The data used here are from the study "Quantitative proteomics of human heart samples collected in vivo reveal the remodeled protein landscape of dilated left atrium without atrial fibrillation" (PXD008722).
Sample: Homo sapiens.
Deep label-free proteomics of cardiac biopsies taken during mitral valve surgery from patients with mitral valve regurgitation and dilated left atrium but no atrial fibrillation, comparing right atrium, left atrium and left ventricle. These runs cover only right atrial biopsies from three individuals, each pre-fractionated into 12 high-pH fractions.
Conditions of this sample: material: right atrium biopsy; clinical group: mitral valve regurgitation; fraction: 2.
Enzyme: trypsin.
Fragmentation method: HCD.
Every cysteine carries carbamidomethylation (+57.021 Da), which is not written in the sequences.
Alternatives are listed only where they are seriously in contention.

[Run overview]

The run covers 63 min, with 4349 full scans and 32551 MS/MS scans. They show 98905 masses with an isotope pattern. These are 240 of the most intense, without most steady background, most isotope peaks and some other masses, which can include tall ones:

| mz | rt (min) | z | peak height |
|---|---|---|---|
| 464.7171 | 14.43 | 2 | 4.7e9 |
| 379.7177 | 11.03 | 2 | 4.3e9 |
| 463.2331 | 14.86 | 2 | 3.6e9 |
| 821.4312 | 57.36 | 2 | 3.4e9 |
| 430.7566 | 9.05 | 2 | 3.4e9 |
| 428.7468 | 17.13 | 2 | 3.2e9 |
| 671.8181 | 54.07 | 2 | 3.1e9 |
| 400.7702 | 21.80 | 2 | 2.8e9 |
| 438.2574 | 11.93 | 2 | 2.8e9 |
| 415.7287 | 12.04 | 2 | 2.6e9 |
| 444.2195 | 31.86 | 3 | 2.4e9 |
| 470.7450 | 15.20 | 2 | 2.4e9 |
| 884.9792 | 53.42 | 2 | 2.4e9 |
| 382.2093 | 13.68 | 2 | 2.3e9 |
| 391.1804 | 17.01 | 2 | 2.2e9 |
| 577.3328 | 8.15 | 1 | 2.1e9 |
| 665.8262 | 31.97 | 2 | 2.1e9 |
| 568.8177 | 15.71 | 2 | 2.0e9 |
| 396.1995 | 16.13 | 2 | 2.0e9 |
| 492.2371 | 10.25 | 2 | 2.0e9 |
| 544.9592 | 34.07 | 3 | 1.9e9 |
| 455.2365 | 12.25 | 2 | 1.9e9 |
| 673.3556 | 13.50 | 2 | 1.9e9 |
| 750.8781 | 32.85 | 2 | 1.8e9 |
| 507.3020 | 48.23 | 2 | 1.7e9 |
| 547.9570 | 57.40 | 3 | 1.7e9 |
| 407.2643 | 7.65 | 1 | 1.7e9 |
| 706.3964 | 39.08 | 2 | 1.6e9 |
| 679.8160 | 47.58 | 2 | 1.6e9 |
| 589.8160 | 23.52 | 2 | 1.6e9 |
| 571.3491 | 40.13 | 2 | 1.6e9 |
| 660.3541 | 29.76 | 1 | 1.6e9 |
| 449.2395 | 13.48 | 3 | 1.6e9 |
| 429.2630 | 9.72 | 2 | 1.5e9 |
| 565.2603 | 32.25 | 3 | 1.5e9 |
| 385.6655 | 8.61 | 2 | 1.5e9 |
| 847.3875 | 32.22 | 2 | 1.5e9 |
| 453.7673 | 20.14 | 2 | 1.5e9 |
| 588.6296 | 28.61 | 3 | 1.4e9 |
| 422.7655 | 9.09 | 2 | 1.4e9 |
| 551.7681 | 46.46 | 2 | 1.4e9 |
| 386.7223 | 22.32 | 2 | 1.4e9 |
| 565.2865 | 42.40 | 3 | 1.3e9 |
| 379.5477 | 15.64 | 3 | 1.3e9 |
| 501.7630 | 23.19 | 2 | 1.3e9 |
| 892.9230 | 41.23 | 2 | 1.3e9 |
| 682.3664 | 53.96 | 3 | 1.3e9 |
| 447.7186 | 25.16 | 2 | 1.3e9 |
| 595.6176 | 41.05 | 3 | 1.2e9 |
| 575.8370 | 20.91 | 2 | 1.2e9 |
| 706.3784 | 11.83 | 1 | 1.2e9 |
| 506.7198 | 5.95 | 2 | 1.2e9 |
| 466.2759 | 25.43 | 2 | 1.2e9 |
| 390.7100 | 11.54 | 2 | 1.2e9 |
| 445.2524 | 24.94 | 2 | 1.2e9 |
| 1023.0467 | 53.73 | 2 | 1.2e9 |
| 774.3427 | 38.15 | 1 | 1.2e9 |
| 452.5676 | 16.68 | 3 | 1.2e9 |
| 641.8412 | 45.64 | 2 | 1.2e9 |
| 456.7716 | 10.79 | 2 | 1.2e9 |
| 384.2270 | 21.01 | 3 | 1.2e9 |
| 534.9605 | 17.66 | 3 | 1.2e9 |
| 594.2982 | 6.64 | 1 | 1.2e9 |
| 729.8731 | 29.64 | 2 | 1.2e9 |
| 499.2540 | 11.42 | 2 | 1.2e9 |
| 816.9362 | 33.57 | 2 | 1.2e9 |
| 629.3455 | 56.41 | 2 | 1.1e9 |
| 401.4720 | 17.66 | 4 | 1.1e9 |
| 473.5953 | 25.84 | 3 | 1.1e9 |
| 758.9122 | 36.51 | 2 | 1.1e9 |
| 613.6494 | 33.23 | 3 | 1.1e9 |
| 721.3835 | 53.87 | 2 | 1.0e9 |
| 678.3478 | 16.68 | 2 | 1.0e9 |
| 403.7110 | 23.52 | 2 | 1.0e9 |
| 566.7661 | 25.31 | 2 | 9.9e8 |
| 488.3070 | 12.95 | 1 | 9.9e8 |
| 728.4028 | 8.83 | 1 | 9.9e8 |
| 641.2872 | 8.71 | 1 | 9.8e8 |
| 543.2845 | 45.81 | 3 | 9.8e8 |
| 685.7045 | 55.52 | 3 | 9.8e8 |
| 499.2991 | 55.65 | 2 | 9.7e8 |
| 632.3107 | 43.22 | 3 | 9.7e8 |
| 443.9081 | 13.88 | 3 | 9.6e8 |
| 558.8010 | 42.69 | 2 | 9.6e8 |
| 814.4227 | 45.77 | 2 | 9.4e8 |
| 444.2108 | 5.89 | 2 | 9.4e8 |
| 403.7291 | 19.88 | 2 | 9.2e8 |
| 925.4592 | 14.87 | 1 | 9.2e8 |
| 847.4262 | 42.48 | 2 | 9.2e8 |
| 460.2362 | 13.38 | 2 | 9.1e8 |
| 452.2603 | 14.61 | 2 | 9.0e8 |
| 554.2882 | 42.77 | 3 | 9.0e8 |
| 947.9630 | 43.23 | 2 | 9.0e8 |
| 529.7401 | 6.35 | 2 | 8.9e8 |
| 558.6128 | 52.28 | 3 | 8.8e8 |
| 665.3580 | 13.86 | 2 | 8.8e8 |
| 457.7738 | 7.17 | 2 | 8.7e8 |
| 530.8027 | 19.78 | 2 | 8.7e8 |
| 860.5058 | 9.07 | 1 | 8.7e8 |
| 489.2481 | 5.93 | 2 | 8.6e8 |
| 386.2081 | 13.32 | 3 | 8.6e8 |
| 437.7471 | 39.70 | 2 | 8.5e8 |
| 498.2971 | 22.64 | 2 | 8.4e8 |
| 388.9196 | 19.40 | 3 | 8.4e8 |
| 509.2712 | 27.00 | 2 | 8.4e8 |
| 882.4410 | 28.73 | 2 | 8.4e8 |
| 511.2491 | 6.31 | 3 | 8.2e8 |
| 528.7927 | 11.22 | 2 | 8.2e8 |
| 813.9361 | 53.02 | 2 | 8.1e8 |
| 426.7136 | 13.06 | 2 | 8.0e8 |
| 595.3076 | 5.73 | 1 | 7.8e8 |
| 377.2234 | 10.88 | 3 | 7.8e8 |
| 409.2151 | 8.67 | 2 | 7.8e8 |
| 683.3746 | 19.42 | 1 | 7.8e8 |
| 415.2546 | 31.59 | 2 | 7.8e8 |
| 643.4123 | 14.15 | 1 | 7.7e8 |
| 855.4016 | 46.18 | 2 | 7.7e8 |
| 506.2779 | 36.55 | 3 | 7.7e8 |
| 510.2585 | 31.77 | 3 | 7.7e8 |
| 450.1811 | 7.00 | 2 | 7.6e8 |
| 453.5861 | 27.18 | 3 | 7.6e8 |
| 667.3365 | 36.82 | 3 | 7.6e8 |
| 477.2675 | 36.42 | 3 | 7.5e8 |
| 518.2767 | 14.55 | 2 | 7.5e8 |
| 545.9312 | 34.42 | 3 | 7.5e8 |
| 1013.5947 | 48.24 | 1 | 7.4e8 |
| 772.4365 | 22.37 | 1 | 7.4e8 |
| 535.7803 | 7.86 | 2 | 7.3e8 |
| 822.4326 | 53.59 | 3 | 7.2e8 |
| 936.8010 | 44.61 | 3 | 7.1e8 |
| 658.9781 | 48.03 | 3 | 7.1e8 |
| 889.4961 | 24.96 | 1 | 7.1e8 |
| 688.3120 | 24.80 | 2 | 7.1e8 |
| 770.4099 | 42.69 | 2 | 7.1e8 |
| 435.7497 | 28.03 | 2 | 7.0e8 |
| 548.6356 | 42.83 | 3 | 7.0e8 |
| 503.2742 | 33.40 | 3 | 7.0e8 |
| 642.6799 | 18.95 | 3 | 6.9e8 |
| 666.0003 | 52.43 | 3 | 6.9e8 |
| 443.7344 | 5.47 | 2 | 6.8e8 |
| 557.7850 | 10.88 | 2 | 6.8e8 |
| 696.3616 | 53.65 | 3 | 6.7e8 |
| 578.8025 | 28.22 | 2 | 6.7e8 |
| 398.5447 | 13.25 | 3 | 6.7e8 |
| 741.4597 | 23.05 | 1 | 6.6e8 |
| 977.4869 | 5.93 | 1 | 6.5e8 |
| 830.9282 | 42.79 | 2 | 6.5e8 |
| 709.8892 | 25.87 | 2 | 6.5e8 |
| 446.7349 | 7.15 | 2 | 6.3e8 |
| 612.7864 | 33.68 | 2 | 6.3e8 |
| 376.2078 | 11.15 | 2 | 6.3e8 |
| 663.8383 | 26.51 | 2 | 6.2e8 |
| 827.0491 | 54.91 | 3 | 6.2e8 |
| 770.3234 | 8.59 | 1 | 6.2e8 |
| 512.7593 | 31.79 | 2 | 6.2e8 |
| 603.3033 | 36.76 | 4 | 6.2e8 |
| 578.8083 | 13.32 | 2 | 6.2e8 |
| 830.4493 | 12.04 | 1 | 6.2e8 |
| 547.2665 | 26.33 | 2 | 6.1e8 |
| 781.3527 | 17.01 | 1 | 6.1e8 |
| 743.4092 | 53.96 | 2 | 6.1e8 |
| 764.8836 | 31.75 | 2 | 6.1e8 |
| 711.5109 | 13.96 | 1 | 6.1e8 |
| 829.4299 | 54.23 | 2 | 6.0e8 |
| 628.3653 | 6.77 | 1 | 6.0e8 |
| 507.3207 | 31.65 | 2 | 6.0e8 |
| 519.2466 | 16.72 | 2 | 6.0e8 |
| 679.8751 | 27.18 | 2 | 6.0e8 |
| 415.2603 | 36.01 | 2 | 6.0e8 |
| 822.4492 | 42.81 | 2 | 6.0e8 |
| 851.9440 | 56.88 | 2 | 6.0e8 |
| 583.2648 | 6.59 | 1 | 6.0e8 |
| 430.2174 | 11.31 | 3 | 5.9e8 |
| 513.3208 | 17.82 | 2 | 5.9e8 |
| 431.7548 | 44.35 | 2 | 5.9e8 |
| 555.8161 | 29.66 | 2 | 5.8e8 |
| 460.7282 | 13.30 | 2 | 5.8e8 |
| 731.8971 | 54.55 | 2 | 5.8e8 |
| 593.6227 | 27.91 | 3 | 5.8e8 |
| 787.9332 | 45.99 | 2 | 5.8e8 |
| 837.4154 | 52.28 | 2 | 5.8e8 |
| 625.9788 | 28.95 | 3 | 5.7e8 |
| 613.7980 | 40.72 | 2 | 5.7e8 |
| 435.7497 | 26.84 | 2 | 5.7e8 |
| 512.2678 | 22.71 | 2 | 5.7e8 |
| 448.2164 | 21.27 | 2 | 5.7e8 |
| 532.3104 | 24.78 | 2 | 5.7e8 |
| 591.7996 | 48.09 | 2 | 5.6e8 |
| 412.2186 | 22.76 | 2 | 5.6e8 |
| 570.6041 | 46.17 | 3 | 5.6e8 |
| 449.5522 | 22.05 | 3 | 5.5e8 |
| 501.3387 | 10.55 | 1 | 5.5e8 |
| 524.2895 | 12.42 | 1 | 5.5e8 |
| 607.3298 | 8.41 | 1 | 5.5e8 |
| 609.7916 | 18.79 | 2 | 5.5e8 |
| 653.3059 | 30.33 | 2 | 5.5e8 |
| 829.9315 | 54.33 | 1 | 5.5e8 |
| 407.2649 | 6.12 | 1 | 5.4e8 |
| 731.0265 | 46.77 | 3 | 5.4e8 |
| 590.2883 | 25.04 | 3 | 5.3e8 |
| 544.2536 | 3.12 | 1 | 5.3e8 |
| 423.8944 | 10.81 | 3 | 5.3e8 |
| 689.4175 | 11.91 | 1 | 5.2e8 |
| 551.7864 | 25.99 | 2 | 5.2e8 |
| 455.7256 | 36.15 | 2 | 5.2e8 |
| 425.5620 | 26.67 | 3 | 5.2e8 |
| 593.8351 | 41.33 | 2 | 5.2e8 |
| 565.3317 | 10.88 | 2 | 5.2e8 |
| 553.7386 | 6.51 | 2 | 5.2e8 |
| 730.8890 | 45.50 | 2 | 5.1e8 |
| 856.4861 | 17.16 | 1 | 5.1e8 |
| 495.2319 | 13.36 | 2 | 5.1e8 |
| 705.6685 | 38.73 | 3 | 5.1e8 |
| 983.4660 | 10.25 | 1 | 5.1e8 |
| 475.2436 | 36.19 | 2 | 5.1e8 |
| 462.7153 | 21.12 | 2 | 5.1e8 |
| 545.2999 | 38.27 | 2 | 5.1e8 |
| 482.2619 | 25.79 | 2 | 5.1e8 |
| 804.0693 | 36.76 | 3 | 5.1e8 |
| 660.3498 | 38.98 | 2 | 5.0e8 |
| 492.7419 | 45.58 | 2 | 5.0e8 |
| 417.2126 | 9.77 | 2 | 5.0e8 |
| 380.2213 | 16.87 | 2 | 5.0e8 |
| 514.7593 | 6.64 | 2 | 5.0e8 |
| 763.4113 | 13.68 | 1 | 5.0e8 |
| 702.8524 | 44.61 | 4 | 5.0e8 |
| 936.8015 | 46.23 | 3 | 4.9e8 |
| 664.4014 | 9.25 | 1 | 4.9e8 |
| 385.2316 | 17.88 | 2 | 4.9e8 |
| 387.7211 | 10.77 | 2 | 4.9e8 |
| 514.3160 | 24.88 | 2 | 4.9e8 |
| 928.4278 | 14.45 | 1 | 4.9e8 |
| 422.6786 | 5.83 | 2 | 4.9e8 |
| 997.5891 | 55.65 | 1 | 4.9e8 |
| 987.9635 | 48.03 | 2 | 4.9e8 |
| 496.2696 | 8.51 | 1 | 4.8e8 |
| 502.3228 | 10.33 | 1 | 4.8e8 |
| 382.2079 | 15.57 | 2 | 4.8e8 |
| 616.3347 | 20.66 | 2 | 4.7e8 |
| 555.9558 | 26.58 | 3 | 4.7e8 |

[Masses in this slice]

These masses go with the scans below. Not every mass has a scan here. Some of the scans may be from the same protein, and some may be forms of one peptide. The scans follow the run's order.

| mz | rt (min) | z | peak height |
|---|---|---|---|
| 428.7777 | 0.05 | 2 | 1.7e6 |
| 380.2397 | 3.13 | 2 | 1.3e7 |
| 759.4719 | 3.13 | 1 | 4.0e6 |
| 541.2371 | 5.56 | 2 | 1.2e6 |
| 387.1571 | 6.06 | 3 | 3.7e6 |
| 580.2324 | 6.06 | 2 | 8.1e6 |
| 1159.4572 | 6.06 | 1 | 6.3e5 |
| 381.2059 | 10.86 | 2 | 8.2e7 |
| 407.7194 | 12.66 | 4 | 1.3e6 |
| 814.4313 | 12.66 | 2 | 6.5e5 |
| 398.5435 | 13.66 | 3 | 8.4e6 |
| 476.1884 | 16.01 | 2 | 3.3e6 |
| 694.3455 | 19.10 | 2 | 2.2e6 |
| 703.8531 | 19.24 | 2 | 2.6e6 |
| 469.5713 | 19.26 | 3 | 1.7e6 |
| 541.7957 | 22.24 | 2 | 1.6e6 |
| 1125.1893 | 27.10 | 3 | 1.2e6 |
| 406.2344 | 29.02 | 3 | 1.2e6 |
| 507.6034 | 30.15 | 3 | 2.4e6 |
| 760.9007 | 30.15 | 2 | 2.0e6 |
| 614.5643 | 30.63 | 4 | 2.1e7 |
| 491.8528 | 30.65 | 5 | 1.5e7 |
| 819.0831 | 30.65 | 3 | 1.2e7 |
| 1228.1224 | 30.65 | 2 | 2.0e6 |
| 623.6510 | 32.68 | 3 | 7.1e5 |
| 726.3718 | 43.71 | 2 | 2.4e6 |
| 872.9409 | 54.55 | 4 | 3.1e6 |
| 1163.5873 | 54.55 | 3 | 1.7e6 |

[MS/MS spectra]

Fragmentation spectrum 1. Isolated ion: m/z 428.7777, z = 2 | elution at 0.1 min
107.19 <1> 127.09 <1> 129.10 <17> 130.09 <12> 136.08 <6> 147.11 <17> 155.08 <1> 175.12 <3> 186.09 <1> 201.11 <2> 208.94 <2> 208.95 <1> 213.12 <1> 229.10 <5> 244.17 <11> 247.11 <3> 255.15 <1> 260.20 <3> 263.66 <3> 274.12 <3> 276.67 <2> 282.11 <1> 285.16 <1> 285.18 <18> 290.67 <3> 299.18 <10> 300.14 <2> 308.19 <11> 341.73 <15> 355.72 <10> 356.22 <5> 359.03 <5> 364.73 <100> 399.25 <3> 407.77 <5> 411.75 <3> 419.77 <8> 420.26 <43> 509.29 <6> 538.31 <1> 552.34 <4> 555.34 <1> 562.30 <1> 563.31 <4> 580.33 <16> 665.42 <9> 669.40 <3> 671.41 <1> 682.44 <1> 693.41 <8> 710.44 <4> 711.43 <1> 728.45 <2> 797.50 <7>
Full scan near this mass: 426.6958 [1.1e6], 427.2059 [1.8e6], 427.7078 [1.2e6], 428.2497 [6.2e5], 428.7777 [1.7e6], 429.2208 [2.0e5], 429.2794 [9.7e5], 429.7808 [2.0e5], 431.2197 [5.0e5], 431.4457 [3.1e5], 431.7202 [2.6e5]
Annotation: 129.10 y1-H2O, 130.09 y1-NH3, 147.11 y1, 255.15 b4-NH3 2+, 260.20 y2, 263.66 b4 2+, 285.16 int VNA, 290.67 b5-NH3 2+, 299.18 b5 2+, 355.72 b6 2+, 419.77 p-H2O 2+, 420.26 p-NH3 2+, 509.29 b4-NH3, 580.33 b5-NH3, 682.44 a6, 693.41 b6-NH3, 710.44 b6
Best hit: RRVNALK, medium, 80%
Protein: Nucleosome assembly protein 1-like 1 (NAP1L1, P55209), if the peptide is right

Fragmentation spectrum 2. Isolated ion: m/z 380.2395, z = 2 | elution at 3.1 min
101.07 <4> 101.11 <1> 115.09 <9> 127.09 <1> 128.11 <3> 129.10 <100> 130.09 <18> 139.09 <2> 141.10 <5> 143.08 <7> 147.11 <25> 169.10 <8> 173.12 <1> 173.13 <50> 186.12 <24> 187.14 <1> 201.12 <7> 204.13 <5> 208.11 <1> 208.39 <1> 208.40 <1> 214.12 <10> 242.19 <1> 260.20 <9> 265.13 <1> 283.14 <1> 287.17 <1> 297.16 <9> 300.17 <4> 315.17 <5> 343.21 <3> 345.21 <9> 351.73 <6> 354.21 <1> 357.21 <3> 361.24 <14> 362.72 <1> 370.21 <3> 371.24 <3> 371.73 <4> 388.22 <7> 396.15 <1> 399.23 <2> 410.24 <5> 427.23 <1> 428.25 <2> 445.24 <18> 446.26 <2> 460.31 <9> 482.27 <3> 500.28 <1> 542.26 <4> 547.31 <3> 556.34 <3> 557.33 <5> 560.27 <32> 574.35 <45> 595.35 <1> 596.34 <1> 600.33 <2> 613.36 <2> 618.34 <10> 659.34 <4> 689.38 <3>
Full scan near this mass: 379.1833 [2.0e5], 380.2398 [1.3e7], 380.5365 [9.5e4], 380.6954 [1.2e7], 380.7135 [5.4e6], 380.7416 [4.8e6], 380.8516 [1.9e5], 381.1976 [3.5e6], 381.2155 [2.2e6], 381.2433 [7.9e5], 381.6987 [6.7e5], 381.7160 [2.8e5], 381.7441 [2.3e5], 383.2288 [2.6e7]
Annotation: 101.11 imm(K), 129.10 y1-H2O, 130.09 y1-NH3, 147.11 y1, 169.10 b2-NH3, 186.12 b2, 242.19 y2-H2O, 260.20 y2, 283.14 b3-NH3, 297.16 int NVT-H2O, 300.17 b3, 315.17 int NVT, 343.21 y6-NH3 2+, 351.73 y6 2+, 361.24 y3, 371.24 p-H2O 2+, 371.73 p-NH3 2+, 399.23 b4, 428.25 int NVTL, 460.31 y4, 482.27 b5-H2O, 500.28 b5, 556.34 y5-H2O, 557.33 y5-NH3, 574.35 y5, 595.35 b6-H2O, 596.34 b6-NH3, 613.36 b6
Best hit: GKNVTLK, high, 99%
Protein: Nucleosome assembly protein 1-like 1 (NAP1L1, P55209) (or a close relative)
Probably co-isolated: TVDGPSGK, charge 2, m/z 380.70; its peaks: 201.12 b2, 204.13 y2, 388.22 y4, 445.24 y5, 560.27 y6, 659.34 y7

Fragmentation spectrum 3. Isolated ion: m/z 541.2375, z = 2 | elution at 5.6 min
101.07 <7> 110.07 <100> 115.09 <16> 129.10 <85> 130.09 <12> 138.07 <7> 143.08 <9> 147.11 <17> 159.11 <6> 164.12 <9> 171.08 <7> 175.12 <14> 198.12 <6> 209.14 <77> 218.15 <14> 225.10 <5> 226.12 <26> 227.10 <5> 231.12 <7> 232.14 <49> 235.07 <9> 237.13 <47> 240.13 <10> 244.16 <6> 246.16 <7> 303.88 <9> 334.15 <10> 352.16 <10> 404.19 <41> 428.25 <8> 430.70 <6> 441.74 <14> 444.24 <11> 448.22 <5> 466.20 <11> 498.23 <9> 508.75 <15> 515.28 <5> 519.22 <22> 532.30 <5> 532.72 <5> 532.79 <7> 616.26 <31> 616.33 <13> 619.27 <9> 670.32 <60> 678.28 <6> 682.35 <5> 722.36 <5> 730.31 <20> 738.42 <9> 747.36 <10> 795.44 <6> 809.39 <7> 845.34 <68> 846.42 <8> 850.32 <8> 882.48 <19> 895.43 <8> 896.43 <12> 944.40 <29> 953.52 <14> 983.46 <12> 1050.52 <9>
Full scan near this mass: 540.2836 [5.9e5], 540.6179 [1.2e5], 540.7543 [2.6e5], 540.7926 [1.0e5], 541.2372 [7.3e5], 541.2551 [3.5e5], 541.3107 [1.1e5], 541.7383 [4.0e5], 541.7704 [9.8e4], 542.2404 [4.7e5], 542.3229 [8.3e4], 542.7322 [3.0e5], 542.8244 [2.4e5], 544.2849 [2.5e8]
Annotation: 110.07 imm(H), 175.12 y1, 209.14 a2, 232.14 y2, 237.13 b2, 334.15 b3-H2O, 352.16 b3, 404.19 y4, 466.20 b4, 519.22 y5, 532.72 p-NH3 2+, 616.26 y6, 678.28 b6, 730.31 y7, 845.34 y8, 944.40 y9
Best hit: HVDNPN[Deamidated]GDGR, high, 99%
Protein: Egl nine homolog 1 (EGLN1, Q9GZT9) (or a close relative)

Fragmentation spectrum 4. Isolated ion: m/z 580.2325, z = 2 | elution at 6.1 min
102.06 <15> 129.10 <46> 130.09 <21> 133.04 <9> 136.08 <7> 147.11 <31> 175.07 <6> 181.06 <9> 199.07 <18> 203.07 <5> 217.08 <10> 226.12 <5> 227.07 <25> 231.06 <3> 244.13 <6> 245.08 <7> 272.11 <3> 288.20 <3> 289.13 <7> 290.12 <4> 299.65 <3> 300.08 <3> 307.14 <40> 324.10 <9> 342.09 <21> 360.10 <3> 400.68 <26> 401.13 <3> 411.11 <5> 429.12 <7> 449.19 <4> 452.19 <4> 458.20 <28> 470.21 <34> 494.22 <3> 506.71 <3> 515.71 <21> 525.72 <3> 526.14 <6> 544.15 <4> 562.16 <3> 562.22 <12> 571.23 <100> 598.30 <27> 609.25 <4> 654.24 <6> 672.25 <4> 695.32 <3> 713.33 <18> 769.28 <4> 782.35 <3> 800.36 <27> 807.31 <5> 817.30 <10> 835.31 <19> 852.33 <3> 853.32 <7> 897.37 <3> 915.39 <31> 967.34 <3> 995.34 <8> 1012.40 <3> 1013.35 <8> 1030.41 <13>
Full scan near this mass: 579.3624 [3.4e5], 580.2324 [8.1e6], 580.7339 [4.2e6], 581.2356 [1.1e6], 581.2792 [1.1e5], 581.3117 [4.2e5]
Annotation: 102.06 a1, 129.10 y1-H2O, 130.09 y1-NH3, 133.04 imm(C(cam)), 136.08 imm(Y), 147.11 y1, 175.07 int DS-CO, 203.07 int DS, 217.08 a2, 227.07 b2-H2O, 231.06 int DD, 244.13 int DK, 245.08 b2, 289.13 y2-H2O, 290.12 y2-NH3, 299.65 y4 2+, 307.14 y2, 324.10 int YC, 342.09 b3-H2O, 360.10 b3, 400.68 y6 2+, 429.12 b4-H2O, 449.19 y7-H2O 2+, 452.19 y3-H2O, 458.20 y7 2+, 470.21 y3, 494.22 int SDKY, 506.71 y8-H2O 2+, 515.71 y8 2+, 544.15 b5-H2O, 562.16 b5, 571.23 p-H2O 2+, 598.30 y4, 672.25 b6-H2O, 695.32 y5-H2O, 713.33 y5, 782.35 y6-H2O, 800.36 y6, 835.31 b7-H2O, 853.32 b7, 897.37 y7-H2O, 915.39 y7, 995.34 b8-H2O, 1012.40 y8-H2O, 1013.35 b8, 1030.41 y8
Best hit: EDDSDKYCK, high, 99%
Protein: Glycogen debranching enzyme (AGL, P35573)

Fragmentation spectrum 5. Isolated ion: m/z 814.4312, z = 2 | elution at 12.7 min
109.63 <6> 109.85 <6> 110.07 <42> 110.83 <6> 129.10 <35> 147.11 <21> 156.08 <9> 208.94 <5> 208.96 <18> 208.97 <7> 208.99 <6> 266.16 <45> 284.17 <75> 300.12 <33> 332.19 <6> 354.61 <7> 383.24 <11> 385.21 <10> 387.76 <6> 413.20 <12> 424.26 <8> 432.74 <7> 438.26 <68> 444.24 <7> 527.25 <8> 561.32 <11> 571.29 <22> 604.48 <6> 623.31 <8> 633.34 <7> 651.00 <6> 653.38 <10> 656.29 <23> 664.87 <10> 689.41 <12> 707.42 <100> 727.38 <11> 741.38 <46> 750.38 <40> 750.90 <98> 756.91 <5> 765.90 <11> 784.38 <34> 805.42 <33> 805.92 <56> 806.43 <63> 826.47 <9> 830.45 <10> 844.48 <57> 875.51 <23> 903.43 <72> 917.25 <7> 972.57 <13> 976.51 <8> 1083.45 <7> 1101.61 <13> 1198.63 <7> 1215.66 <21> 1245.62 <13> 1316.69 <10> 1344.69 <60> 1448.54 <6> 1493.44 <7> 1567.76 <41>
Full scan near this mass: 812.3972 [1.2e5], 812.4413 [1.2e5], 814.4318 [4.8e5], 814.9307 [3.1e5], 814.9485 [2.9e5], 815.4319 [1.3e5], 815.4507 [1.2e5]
Annotation: 110.07 imm(H), 129.10 y1-H2O, 147.11 y1, 266.16 y2-H2O, 284.17 y2, 300.12 b3, 383.24 y3, 385.21 a4, 413.20 b4, 424.26 int PNLV, 527.25 b5, 561.32 int PNLVH, 623.31 b11 2+, 656.29 b6, 664.87 y11 2+, 707.42 y6, 741.38 b13 2+, 765.90 y13 2+, 784.38 b7, 805.42 p-H2O 2+, 805.92 p-NH3 2+, 806.43 p-NH3 2+ iso1, 844.48 y7, 903.43 b8-H2O, 972.57 y8, 1101.61 y9, 1198.63 y10-NH3, 1215.66 y10, 1245.62 b11, 1316.69 a12, 1344.69 b12
Best hit: PSDLNEKHPNLVHK, high, 99%
Protein: Glycogen debranching enzyme (AGL, P35573)

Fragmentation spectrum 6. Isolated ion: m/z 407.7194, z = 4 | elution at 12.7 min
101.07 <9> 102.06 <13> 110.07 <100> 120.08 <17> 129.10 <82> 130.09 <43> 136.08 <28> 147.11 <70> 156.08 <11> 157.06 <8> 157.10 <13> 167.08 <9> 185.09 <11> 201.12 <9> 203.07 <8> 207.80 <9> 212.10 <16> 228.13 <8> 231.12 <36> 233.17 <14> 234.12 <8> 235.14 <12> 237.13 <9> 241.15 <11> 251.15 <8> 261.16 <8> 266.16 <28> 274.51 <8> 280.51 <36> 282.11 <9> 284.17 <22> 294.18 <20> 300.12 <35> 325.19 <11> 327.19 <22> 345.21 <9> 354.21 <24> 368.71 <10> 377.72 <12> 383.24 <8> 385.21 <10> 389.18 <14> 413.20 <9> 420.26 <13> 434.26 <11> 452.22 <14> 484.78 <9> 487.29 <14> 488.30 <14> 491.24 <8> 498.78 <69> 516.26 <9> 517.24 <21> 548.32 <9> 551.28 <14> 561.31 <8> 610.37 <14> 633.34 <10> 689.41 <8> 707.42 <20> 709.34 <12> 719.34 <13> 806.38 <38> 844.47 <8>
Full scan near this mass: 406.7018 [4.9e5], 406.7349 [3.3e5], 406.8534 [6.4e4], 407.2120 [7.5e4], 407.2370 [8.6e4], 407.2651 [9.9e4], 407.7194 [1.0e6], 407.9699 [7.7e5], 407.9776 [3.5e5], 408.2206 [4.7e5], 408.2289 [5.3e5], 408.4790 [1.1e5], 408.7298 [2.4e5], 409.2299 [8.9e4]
The same neutral mass as scan 5, at another charge and at about the same time. The peaks in common include scan 5's b3, b4, y1, y2, y3, y6 and y7.
Annotation: 102.06 imm(E), 110.07 imm(H), 129.10 y1-H2O, 130.09 y1-NH3, 147.11 y1, 157.10 a2, 167.08 b2-H2O, 185.09 b2, 266.16 y2-H2O, 282.11 b3-H2O, 284.17 y2, 300.12 b3, 325.19 int PNL, 354.21 y6 2+, 383.24 y3, 385.21 a4, 413.20 b4, 452.22 b8-H2O 2+, 561.31 int PNLVH, 610.37 y5, 707.42 y6, 844.47 y7
Best hit: PSDLNEKHPNLVHK, high, 99%
Protein: Glycogen debranching enzyme (AGL, P35573)

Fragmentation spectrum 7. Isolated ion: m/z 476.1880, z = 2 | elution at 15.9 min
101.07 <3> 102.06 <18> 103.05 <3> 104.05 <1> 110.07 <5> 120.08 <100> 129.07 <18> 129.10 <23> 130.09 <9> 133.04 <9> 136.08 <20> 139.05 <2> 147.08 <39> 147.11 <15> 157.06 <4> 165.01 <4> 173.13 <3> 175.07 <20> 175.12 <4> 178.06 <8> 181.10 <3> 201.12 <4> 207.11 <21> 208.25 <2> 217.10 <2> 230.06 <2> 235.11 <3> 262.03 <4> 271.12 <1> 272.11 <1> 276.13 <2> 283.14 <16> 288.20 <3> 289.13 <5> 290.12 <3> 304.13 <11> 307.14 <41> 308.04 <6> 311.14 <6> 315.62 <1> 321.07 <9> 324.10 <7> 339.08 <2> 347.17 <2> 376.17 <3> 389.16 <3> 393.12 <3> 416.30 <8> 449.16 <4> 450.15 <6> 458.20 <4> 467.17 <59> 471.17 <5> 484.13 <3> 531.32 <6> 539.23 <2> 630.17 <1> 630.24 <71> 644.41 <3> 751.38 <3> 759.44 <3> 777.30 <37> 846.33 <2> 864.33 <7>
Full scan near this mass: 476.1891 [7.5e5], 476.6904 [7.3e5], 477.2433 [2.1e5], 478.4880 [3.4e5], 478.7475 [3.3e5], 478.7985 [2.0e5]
Annotation: 120.08 imm(F), 129.10 y1-H2O, 130.09 y1-NH3, 133.04 imm(C(cam)), 136.08 imm(Y), 147.08 a2, 147.11 y1, 157.06 b2-H2O, 175.07 b2, 207.11 int SF-CO, 217.10 int SF-H2O, 235.11 int SF, 283.14 int FY-CO, 289.13 y2-H2O, 290.12 y2-NH3, 304.13 b3-H2O, 307.14 y2, 311.14 int FY, 315.62 y4 2+, 321.07 int CC, 324.10 int YC, 389.16 y5 2+, 449.16 y3-H2O, 450.15 y3-NH3, 467.17 y3, 471.17 int FYC, 484.13 int YCC, 630.24 y4, 777.30 y5, 846.33 y6-H2O, 864.33 y6
Best hit: SSFYCCK, high, 99%
Protein: Egl nine homolog 1 (EGLN1, Q9GZT9)

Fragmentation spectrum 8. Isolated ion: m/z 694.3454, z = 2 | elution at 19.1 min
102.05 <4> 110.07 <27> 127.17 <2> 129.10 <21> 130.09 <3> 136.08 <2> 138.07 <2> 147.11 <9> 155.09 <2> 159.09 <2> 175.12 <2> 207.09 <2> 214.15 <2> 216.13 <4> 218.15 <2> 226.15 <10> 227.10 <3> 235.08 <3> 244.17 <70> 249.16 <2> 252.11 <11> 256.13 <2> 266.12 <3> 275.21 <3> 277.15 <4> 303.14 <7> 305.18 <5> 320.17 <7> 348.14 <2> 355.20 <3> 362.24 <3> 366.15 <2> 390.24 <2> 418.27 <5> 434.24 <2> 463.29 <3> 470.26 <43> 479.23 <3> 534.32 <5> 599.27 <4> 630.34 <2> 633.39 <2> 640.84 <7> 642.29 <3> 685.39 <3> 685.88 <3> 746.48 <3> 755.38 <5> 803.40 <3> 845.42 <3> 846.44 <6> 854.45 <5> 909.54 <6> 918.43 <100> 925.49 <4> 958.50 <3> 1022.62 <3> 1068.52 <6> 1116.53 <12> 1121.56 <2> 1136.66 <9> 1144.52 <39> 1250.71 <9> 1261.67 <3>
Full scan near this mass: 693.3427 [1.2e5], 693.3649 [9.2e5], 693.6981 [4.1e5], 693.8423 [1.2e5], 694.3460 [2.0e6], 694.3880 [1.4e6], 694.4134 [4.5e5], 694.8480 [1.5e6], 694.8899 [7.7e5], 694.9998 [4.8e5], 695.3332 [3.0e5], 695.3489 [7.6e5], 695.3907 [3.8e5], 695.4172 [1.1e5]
Annotation: 129.10 y1-H2O, 130.09 y1-NH3, 136.08 imm(Y), 147.11 y1, 226.15 y2-H2O, 227.10 int PE, 244.17 y2, 303.14 b2-NH3, 320.17 b2, 355.20 y3-H2O, 470.26 y4, 599.27 int PLGSED, 803.40 b7, 918.43 b8, 1068.52 y10, 1116.53 a10, 1144.52 b10
Best hit: YRPLGSEDPEPK, fairly high, 90%
Protein: Receptor-type tyrosine-protein phosphatase S (PTPRS, Q13332)

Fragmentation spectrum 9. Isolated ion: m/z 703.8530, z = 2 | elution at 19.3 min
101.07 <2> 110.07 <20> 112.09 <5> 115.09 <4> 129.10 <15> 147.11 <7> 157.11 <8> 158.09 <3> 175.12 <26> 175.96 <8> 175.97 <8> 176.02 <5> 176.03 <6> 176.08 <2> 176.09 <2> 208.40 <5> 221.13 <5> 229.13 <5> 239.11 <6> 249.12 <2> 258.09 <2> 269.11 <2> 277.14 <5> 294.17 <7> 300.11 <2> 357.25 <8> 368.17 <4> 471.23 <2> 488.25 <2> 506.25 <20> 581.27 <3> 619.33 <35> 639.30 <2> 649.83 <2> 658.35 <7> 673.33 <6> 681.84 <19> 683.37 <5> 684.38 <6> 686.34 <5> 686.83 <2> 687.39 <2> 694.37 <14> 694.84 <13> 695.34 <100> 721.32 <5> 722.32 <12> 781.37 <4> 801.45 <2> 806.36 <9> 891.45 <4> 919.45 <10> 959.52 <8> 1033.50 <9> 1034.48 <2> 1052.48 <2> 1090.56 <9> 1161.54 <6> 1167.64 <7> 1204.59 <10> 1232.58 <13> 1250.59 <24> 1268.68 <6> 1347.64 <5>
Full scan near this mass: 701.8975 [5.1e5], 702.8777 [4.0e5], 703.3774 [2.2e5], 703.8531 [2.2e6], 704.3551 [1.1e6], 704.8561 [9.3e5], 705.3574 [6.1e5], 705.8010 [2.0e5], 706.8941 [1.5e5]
Annotation: 101.07 imm(Q), 112.09 imm(R-NH3), 157.11 y1-H2O, 158.09 y1-NH3, 175.12 y1, 229.13 y2-NH3, 300.11 b2-NH3, 471.23 y4-NH3, 488.25 y4, 581.27 b10 2+, 684.38 y6-H2O, 694.84 p-H2O 2+, 695.34 p-NH3 2+, 801.45 y7, 806.36 b7, 891.45 a8, 919.45 b8, 959.52 y9, 1033.50 b9, 1090.56 y10, 1161.54 b10, 1204.59 a11, 1232.58 b11, 1250.59 y11
Best hit: RCMGTVTLNQAR, high, 99%
Protein: Cathelicidin antimicrobial peptide (CAMP, P49913)

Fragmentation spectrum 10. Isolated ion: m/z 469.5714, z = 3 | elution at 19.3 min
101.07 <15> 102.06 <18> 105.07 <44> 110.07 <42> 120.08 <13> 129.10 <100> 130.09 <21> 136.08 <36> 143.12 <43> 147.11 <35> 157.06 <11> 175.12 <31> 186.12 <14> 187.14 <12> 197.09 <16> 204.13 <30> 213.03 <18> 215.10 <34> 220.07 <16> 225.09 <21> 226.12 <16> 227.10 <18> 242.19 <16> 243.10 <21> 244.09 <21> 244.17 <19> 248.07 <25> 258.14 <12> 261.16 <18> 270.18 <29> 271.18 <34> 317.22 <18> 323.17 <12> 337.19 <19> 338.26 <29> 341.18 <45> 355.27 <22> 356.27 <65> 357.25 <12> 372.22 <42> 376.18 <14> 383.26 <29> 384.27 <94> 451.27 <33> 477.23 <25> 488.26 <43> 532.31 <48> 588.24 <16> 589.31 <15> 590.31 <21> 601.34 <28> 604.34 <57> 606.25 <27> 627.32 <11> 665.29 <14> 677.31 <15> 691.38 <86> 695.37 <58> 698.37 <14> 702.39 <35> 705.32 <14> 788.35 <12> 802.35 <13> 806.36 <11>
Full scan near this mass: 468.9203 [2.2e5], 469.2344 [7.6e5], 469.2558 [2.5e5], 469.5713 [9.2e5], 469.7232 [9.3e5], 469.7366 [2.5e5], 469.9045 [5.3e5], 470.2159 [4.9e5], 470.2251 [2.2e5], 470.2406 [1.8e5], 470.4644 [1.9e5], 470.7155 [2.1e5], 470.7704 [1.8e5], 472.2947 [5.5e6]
The same neutral mass as scan 9, in a different charge state and at about the same time. The peaks in common include that scan's b7, y1 and y4.
Annotation: 101.07 imm(Q), 175.12 y1, 488.26 y4, 588.24 b5-H2O, 601.34 y5, 606.25 b5, 702.39 y6, 705.32 b6, 788.35 b7-H2O, 806.36 b7
Best hit: RCMGTVTLNQAR, fairly high, 90%
Protein: Cathelicidin antimicrobial peptide (CAMP, P49913)

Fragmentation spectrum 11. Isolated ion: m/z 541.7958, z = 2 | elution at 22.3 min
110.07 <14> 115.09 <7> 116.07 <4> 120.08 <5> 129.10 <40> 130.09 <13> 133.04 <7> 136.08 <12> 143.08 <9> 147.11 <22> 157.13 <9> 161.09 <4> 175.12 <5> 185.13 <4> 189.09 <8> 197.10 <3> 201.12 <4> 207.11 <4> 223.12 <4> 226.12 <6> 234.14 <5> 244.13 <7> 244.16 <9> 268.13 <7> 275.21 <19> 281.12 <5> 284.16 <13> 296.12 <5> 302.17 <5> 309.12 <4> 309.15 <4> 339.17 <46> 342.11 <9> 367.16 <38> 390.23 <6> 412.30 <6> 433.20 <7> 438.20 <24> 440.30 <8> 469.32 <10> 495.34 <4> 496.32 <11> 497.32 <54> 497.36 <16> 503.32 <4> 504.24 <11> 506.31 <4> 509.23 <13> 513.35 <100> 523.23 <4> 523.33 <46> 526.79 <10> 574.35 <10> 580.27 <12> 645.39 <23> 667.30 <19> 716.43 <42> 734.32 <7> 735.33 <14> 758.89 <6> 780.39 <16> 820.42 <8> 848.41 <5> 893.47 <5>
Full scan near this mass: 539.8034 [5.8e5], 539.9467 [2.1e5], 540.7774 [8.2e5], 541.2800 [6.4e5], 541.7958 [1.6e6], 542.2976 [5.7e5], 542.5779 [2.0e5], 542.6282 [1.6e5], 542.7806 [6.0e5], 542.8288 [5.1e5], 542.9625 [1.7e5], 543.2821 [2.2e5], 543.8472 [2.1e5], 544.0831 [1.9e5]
Annotation: 110.07 imm(H), 129.10 y1-H2O, 130.09 y1-NH3, 147.11 y1, 244.13 y2-H2O, 390.23 y3, 503.32 y4, 509.23 b4, 574.35 y5, 580.27 b5
Best hit: EIEHALKDK, fairly high, 90%
Protein: Cell division control protein 6 homolog (CDC6, Q99741)

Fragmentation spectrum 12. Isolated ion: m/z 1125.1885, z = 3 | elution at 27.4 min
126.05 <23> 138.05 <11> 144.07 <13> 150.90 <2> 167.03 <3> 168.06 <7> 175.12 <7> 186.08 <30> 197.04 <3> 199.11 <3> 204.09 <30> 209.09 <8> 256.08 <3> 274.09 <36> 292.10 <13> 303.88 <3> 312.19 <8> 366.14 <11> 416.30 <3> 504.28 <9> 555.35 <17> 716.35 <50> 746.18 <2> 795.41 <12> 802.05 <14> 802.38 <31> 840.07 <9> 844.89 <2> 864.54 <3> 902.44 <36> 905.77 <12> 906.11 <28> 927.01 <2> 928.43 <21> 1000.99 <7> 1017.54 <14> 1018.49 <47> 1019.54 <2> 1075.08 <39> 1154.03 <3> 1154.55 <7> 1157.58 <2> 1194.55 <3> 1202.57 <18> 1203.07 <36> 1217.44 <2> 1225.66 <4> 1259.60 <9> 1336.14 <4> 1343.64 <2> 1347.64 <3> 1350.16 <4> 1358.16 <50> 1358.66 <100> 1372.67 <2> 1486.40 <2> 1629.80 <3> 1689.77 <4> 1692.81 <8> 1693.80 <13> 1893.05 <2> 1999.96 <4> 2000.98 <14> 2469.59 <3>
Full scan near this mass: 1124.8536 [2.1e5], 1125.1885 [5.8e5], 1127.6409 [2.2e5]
Annotation: none made
Best hit: no reliable match

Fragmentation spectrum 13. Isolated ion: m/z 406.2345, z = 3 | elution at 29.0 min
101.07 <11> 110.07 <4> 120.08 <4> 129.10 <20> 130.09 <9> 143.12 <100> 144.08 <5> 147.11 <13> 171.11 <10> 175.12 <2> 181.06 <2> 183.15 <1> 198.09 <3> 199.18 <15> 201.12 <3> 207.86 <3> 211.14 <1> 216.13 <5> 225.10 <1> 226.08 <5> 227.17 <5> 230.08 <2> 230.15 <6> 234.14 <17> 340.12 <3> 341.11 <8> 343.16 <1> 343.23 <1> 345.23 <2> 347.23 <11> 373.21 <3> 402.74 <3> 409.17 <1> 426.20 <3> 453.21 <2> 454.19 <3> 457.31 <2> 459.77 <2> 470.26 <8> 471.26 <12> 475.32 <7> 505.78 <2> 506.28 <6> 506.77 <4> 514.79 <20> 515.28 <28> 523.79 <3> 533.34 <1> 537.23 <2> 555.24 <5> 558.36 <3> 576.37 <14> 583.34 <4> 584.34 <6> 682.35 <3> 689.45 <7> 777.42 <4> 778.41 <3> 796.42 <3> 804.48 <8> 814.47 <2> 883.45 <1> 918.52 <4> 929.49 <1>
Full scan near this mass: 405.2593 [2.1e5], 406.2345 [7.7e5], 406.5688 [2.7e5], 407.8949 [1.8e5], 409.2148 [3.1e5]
Annotation: 101.07 imm(Q), 129.10 y1-H2O, 130.09 y1-NH3, 143.12 a2, 147.11 y1, 171.11 b2, 201.12 int LS, 216.13 y2-H2O, 230.08 int ND, 230.15 int TK, 234.14 y2, 343.23 int LTK, 345.23 y6 2+, 347.23 y3, 402.74 y7 2+, 457.31 y4-H2O, 459.77 y8 2+, 475.32 y4, 514.79 y9-H2O 2+, 515.28 y9-NH3 2+, 523.79 y9 2+, 558.36 y5-H2O, 576.37 y5, 689.45 y6, 804.48 y7, 918.52 y8
Best hit: GIQNDLTKLSK, high, 99%
Protein: Caveolae-associated protein 2 (CAVIN2, O95810)

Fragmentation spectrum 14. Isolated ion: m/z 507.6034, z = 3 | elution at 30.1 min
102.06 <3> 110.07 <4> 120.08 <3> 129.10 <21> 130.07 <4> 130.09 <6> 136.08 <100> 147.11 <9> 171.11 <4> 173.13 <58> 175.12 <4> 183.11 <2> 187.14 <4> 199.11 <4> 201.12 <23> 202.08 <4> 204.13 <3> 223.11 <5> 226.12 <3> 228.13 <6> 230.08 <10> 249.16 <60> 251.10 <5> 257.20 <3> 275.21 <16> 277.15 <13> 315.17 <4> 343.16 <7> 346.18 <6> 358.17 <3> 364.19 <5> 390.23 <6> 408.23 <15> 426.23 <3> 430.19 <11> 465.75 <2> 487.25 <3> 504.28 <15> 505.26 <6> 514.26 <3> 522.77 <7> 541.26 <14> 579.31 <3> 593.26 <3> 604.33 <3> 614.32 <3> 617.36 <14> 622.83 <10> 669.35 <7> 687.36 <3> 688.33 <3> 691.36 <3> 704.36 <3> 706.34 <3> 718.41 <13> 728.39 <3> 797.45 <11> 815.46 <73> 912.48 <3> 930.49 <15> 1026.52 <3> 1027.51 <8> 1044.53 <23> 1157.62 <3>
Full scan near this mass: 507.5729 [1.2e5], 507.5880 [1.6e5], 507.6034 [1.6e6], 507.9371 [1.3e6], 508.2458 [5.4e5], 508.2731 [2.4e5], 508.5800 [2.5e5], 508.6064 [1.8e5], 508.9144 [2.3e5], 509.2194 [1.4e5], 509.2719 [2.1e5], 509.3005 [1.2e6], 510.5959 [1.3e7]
Annotation: 129.10 y1-H2O, 130.09 y1-NH3, 136.08 imm(Y), 147.11 y1, 171.11 int PT-CO, 173.13 int SL-CO, 183.11 int SL-H2O, 199.11 int PT, 201.12 int SL, 202.08 int ND-CO, 223.11 int YS-CO, 228.13 int LN, 230.08 int ND, 249.16 a2, 251.10 int YS, 257.20 y2-H2O, 275.21 y2, 277.15 b2, 315.17 int SLN, 343.16 int LND, 346.18 b3-H2O, 358.17 int NDK, 364.19 b3, 390.23 y3, 408.23 y7 2+, 426.23 int PTLN, 430.19 int SLND, 465.75 y8 2+, 487.25 y4-NH3, 504.28 y4, 514.26 y9-NH3 2+, 522.77 y9 2+, 541.26 int PTLND, 579.31 y10 2+, 614.32 y11-NH3 2+, 617.36 y5, 622.83 y11 2+, 669.35 int PTLNDK, 688.33 b6-H2O, 704.36 y12 2+, 706.34 b6, 718.41 y6, 797.45 y7-H2O, 815.46 y7, 912.48 y8-H2O, 930.49 y8, 1026.52 y9-H2O, 1027.51 y9-NH3, 1044.53 y9, 1157.62 y10
Best hit: LYSLNDPTLNDKK, high, 99%
Protein: Popeye domain-containing protein 1 (POPDC1, Q8NE79)

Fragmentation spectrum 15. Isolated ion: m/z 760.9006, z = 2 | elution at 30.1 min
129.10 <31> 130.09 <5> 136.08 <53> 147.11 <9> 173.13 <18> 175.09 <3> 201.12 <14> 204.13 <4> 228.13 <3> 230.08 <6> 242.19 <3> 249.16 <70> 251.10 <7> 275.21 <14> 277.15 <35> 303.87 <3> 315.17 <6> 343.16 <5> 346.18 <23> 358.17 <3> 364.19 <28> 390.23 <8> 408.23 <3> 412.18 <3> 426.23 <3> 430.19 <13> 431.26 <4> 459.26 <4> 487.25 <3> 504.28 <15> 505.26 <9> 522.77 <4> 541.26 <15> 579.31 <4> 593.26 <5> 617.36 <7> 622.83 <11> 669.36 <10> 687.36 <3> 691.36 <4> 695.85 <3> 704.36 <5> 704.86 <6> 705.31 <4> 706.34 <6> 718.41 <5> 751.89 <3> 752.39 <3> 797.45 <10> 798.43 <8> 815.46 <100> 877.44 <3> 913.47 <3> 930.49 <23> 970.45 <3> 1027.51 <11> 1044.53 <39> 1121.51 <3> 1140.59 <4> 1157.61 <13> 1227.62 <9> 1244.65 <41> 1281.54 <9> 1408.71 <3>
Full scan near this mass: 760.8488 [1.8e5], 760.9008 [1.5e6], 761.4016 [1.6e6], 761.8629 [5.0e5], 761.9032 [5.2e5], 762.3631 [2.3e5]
The same neutral mass as scan 14, in a different charge state and at about the same time. Shared peaks include that scan's y7 2+, y8, y9, y9 2+, y10, y10 2+, y11 2+ and y12 2+.
Annotation: 129.10 y1-H2O, 130.09 y1-NH3, 136.08 imm(Y), 147.11 y1, 173.13 int SL-CO, 201.12 int SL, 228.13 int LN, 230.08 int ND, 249.16 a2, 251.10 int YS, 275.21 y2, 277.15 b2, 315.17 int SLN, 343.16 int LND, 346.18 b3-H2O, 358.17 int NDK, 364.19 b3, 390.23 y3, 408.23 y7 2+, 426.23 int PTLN, 430.19 int SLND, 459.26 b4-H2O, 487.25 y4-NH3, 504.28 y4, 522.77 y9 2+, 541.26 int PTLND, 579.31 y10 2+, 617.36 y5, 622.83 y11 2+, 669.36 int PTLNDK, 695.85 y12-NH3 2+, 704.36 y12 2+, 704.86 y12 2+ iso1, 706.34 b6, 718.41 y6, 752.39 p-NH3 2+, 797.45 y7-H2O, 798.43 y7-NH3, 815.46 y7, 930.49 y8, 1027.51 y9-NH3, 1044.53 y9, 1140.59 y10-NH3, 1157.61 y10, 1227.62 y11-NH3, 1244.65 y11
Best hit: LYSLNDPTLNDKK, high, 99%
Protein: Popeye domain-containing protein 1 (POPDC1, Q8NE79)

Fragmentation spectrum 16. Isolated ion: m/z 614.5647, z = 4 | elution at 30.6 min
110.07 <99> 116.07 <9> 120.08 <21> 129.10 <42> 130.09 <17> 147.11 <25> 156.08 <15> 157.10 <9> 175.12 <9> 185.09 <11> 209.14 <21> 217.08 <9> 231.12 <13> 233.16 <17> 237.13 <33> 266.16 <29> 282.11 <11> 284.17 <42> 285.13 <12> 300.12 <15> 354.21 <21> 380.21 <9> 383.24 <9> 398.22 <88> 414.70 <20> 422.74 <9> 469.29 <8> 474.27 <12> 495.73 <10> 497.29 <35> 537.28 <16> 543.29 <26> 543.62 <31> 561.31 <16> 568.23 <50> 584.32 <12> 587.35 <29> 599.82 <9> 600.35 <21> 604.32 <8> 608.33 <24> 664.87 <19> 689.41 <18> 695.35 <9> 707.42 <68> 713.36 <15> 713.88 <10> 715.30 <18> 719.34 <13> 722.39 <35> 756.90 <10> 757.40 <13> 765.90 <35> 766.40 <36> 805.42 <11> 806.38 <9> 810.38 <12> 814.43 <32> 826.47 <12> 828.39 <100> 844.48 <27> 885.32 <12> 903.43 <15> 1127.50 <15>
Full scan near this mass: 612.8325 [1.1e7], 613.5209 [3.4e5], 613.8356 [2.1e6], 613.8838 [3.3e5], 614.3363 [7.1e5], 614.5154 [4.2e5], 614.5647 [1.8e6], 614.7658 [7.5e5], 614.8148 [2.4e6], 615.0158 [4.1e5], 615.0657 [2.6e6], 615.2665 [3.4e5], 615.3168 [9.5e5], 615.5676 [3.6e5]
Compared with scan 6, this peptide measures about 827.38 Da heavier. Shared peaks include scan 6's y1, y2, y3, y6, y6 2+ and y7. Moved by the same mass: that scan's b3 to 1127.50 (b10 here).
Annotation: 110.07 imm(H), 120.08 imm(F), 129.10 y1-H2O, 130.09 y1-NH3, 147.11 y1, 157.10 int PS-CO, 185.09 int PS, 209.14 int HV-CO, 217.08 int SE, 233.16 a2, 237.13 int HV, 266.16 y2-H2O, 282.11 int DPS-H2O, 284.17 y2, 285.13 int FH, 300.12 int DPS, 354.21 y6 2+, 380.21 b3-H2O, 383.24 y3, 398.22 b3, 414.70 b7 2+, 422.74 y7 2+, 469.29 a4, 497.29 b4, 543.29 y14 3+, 543.62 y14 3+ iso1, 561.31 int PNLVH, 584.32 b5, 599.82 y10-NH3 2+, 608.33 y10 2+, 664.87 y11 2+, 695.35 b6-H2O, 707.42 y6, 713.36 b6, 713.88 y12-NH3 2+, 722.39 y12 2+, 756.90 y13-H2O 2+, 757.40 y13-H2O 2+ iso1, 765.90 y13 2+, 766.40 y13 2+ iso1, 805.42 y14-H2O 2+, 806.38 b14 2+, 810.38 b7-H2O, 814.43 y14 2+, 828.39 b7, 844.48 y7, 1127.50 b10
Best hit: LFHVSEDPSDLNEKHPNLVHK, high, 99%
Protein: Glycogen debranching enzyme (AGL, P35573)

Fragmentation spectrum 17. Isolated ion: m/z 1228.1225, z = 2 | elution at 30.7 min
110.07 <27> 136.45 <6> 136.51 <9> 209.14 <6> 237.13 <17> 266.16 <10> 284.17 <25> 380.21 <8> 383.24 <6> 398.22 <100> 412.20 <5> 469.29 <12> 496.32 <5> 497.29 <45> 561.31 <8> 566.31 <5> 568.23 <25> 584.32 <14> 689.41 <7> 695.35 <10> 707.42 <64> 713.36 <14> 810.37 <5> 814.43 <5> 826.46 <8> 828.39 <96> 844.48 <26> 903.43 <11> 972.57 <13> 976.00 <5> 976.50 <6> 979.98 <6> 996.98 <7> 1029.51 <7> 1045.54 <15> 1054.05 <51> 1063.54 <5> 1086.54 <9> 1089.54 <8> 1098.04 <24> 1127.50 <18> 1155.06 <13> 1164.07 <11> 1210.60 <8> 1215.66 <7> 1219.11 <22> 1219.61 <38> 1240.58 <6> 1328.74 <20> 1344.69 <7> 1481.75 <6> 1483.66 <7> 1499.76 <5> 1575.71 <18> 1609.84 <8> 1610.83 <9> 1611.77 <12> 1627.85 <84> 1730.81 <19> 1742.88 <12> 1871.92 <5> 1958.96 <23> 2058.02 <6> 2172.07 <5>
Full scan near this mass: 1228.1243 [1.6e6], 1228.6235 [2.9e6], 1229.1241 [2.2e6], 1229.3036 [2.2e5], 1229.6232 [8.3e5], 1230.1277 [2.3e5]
The same neutral mass as scan 16, at another charge and at about the same time. Recurring here: that scan's b6, b7, b10, y2, y3, y6, y7 and y14 2+.
Annotation: 110.07 imm(H), 209.14 int HV-CO, 237.13 int HV, 266.16 y2-H2O, 284.17 y2, 380.21 b3-H2O, 383.24 y3, 398.22 b3, 469.29 a4, 496.32 y4, 497.29 b4, 561.31 int PNLVH, 566.31 b5-H2O, 584.32 b5, 695.35 b6-H2O, 707.42 y6, 713.36 b6, 810.37 b7-H2O, 814.43 y14 2+, 828.39 b7, 844.48 y7, 972.57 y8, 979.98 y17 2+, 1029.51 y18 2+, 1086.54 b19 2+, 1089.54 y19-NH3 2+, 1098.04 y19 2+, 1127.50 b10, 1155.06 b20 2+, 1215.66 y10, 1219.11 p-H2O 2+, 1219.61 p-NH3 2+, 1240.58 b11, 1328.74 y11, 1483.66 b13, 1609.84 y14-H2O, 1610.83 y14-NH3, 1611.77 b14, 1627.85 y14, 1730.81 b15-H2O, 1742.88 y15, 1871.92 y16, 1958.96 y17, 2058.02 y18, 2172.07 b19
Best hit: LFHVSEDPSDLNEKHPNLVHK, high, 99%
Protein: Glycogen debranching enzyme (AGL, P35573)

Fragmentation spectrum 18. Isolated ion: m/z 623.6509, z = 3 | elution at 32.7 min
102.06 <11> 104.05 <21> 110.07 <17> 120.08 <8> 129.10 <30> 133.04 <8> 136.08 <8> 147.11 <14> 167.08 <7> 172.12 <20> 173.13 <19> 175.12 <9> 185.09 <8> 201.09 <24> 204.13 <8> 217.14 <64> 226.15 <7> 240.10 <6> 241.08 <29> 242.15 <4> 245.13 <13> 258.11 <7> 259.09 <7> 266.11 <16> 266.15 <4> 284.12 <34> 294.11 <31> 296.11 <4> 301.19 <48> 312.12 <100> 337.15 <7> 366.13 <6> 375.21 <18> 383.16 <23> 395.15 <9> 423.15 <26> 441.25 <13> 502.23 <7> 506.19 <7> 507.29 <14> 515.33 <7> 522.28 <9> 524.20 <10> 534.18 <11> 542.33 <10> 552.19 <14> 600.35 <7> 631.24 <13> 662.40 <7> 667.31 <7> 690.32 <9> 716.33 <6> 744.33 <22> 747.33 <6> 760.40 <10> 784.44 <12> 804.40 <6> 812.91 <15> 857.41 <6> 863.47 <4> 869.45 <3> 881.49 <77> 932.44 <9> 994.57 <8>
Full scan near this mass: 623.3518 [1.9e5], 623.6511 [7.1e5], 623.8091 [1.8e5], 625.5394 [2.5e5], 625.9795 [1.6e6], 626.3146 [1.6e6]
Annotation: 104.05 imm(M), 110.07 imm(H), 129.10 y1-H2O, 136.08 imm(Y), 147.11 y1, 217.14 a2, 245.13 b2, 375.21 y3, 441.25 y8 2+, 507.29 int PPSPK, 600.35 y5, 784.44 y7, 804.40 y14-NH3 2+, 812.91 y14 2+, 863.47 y8-H2O, 869.45 y15 2+, 881.49 y8, 994.57 y9
Best hit: MLNTN[Deamidated]YHLPPSPKPMK, low, 55%; MLN[Deamidated]TNYHLPPSPKPMK, low, 40%
Too few site-determining ions to place the modification firmly.
Protein: ATP synthase F(0) complex subunit 8 (MT-ATP8, P03928)

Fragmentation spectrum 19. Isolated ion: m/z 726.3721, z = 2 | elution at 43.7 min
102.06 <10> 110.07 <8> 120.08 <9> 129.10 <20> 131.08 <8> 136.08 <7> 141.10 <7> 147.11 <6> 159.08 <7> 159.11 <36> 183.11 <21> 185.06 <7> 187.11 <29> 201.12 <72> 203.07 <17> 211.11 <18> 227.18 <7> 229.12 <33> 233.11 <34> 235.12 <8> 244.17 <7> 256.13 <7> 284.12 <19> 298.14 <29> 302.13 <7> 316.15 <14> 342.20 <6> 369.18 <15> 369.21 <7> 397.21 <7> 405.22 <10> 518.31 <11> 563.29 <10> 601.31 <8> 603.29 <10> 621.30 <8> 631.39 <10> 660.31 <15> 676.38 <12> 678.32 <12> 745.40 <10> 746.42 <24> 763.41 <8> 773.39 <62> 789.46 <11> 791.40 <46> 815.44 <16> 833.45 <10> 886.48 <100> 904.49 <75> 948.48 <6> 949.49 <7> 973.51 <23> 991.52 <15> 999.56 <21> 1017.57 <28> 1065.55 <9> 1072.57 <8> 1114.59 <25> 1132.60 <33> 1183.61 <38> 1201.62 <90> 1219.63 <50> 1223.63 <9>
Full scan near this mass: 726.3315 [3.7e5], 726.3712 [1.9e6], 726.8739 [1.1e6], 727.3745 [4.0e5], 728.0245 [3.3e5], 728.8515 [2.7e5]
Annotation: 102.06 a1, 110.07 imm(H), 131.08 int GT-CO, 159.08 int GT, 159.11 int SV-CO, 185.06 int DS-H2O, 187.11 int SV, 201.12 a2, 203.07 int DS, 211.11 b2-H2O, 227.18 int II, 229.12 b2, 233.11 y2, 235.12 int PH, 256.13 int GTP, 298.14 int LDS-H2O, 302.13 y3-H2O, 316.15 int LDS, 342.20 int ILD, 369.18 b4-H2O, 405.22 int PHGI, 518.31 int PHGII, 601.31 b12-H2O 2+, 603.29 b6-H2O, 621.30 b6, 631.39 int PHGIIL, 660.31 b7-H2O, 678.32 b7, 763.41 a8, 773.39 b8-H2O, 791.40 b8, 886.48 b9-H2O, 904.49 b9, 999.56 b10-H2O, 1017.57 b10, 1065.55 y10, 1114.59 b11-H2O, 1132.60 b11, 1201.62 b12-H2O, 1219.63 b12, 1223.63 y12
Best hit: EVGTPHGIILDSVD, high, 99%
Protein: Hemopexin (HPX, P02790)

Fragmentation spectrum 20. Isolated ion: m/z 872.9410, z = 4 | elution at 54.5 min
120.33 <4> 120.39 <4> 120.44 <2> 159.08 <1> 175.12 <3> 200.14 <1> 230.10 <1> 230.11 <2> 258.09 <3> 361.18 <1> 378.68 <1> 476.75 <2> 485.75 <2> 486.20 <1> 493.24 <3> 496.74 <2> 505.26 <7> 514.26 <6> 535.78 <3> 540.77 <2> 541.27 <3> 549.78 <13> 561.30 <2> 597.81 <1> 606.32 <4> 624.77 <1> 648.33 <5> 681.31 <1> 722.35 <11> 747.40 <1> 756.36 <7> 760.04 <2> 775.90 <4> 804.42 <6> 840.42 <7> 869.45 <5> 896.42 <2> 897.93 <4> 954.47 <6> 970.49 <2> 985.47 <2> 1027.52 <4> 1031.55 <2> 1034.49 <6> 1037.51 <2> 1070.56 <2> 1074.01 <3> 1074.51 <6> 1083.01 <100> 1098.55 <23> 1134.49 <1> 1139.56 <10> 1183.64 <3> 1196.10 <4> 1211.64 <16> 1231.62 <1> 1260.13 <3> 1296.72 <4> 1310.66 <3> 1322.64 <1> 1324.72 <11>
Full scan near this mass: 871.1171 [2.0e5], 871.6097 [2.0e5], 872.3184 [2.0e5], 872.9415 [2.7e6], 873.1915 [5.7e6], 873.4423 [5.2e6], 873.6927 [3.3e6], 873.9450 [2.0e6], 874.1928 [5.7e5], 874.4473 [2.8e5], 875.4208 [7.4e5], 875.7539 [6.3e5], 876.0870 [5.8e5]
Annotation: 159.08 int TG, 175.12 y1, 200.14 a2, 230.10 int PC-CO, 230.11 int TGA, 258.09 int PC, 361.18 y3, 378.68 b6 2+, 476.75 b8-H2O 2+, 485.75 b8 2+, 486.20 int PCLD, 505.26 b9-H2O 2+, 514.26 b9 2+, 540.77 b10-H2O 2+, 541.27 b10-NH3 2+, 549.78 b10 2+, 561.30 y5, 597.81 b11-NH3 2+, 606.32 b11 2+, 648.33 y6, 722.35 y19 3+, 747.40 y7, 756.36 b6, 760.04 y20 3+, 775.90 y14 2+, 804.42 y8, 840.42 y15 2+, 869.45 b7, 897.93 y16 2+, 954.47 y17 2+, 970.49 b8, 1027.52 b9, 1031.55 y10, 1034.49 y18 2+, 1070.56 a10, 1074.01 y19-H2O 2+, 1074.51 y19-NH3 2+, 1083.01 y19 2+, 1098.55 b10, 1139.56 y20 2+, 1183.64 a11, 1196.10 y21 2+, 1211.64 b11, 1231.62 y22 2+, 1260.13 y23 2+, 1296.72 a12, 1310.66 y24 2+, 1324.72 b12
Best hit: NIRENEITGALLPCLDESRFENLGVSSLGER, high, 99%
Protein: Deoxynucleoside triphosphate triphosphohydrolase SAMHD1 (SAMHD1, Q9Y3Z3)

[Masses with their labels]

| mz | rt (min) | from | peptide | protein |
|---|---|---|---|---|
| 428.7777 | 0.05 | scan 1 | RRVNALK (uncertain) | NAP1L1, if the peptide is right |
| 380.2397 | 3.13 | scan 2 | GKNVTLK | NAP1L1 (or a close relative) |
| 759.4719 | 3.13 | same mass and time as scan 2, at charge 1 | GKNVTLK | NAP1L1 (or a close relative) |
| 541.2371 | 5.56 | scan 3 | HVDNPN[Deamidated]GDGR | EGLN1 (or a close relative) |
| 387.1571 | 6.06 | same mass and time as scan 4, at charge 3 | EDDSDKYCK | AGL |
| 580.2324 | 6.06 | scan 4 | EDDSDKYCK | AGL |
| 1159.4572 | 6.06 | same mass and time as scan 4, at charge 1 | EDDSDKYCK | AGL |
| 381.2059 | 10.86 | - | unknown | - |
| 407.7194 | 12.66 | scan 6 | PSDLNEKHPNLVHK | AGL |
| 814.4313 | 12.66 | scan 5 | PSDLNEKHPNLVHK | AGL |
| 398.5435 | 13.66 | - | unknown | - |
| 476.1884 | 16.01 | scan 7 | SSFYCCK | EGLN1 |
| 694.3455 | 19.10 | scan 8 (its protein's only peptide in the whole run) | YRPLGSEDPEPK | PTPRS (rests on one peptide) |
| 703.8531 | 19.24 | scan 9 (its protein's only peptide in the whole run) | RCMGTVTLNQAR | CAMP (rests on one peptide) |
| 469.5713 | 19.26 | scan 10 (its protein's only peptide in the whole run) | RCMGTVTLNQAR | CAMP (rests on one peptide) |
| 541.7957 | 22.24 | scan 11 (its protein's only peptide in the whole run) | EIEHALKDK | CDC6 (rests on one peptide) |
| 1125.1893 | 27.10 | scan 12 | unknown | - |
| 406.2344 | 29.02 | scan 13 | GIQNDLTKLSK | CAVIN2 |
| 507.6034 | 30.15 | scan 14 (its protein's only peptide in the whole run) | LYSLNDPTLNDKK | POPDC1 (rests on one peptide) |
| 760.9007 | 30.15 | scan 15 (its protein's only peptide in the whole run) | LYSLNDPTLNDKK | POPDC1 (rests on one peptide) |
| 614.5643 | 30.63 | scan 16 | LFHVSEDPSDLNEKHPNLVHK | AGL |
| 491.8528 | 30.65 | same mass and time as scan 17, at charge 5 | LFHVSEDPSDLNEKHPNLVHK | AGL |
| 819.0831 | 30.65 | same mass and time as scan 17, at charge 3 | LFHVSEDPSDLNEKHPNLVHK | AGL |
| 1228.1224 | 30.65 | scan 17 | LFHVSEDPSDLNEKHPNLVHK | AGL |
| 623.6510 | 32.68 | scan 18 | MLNTN[Deamidated]YHLPPSPKPMK (site uncertain) | MT-ATP8 |
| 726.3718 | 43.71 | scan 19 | EVGTPHGIILDSVD | HPX |
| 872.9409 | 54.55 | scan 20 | NIRENEITGALLPCLDESRFENLGVSSLGER | SAMHD1 |
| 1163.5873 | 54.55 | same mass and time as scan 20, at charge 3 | NIRENEITGALLPCLDESRFENLGVSSLGER | SAMHD1 |

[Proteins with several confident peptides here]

- Scans 3 and 7: 2 peptides of Egl nine homolog 1 (EGLN1, Q9GZT9). These scans cover residues 38-44 and 313-322 of its 426 residues. 1 of the peptides could also come from a close relative.
- Scans 4, 5, 6, 16 and 17: 3 peptides of Glycogen debranching enzyme (AGL, P35573). These scans cover residues 74-82 and 1338-1358 of its 1532 residues.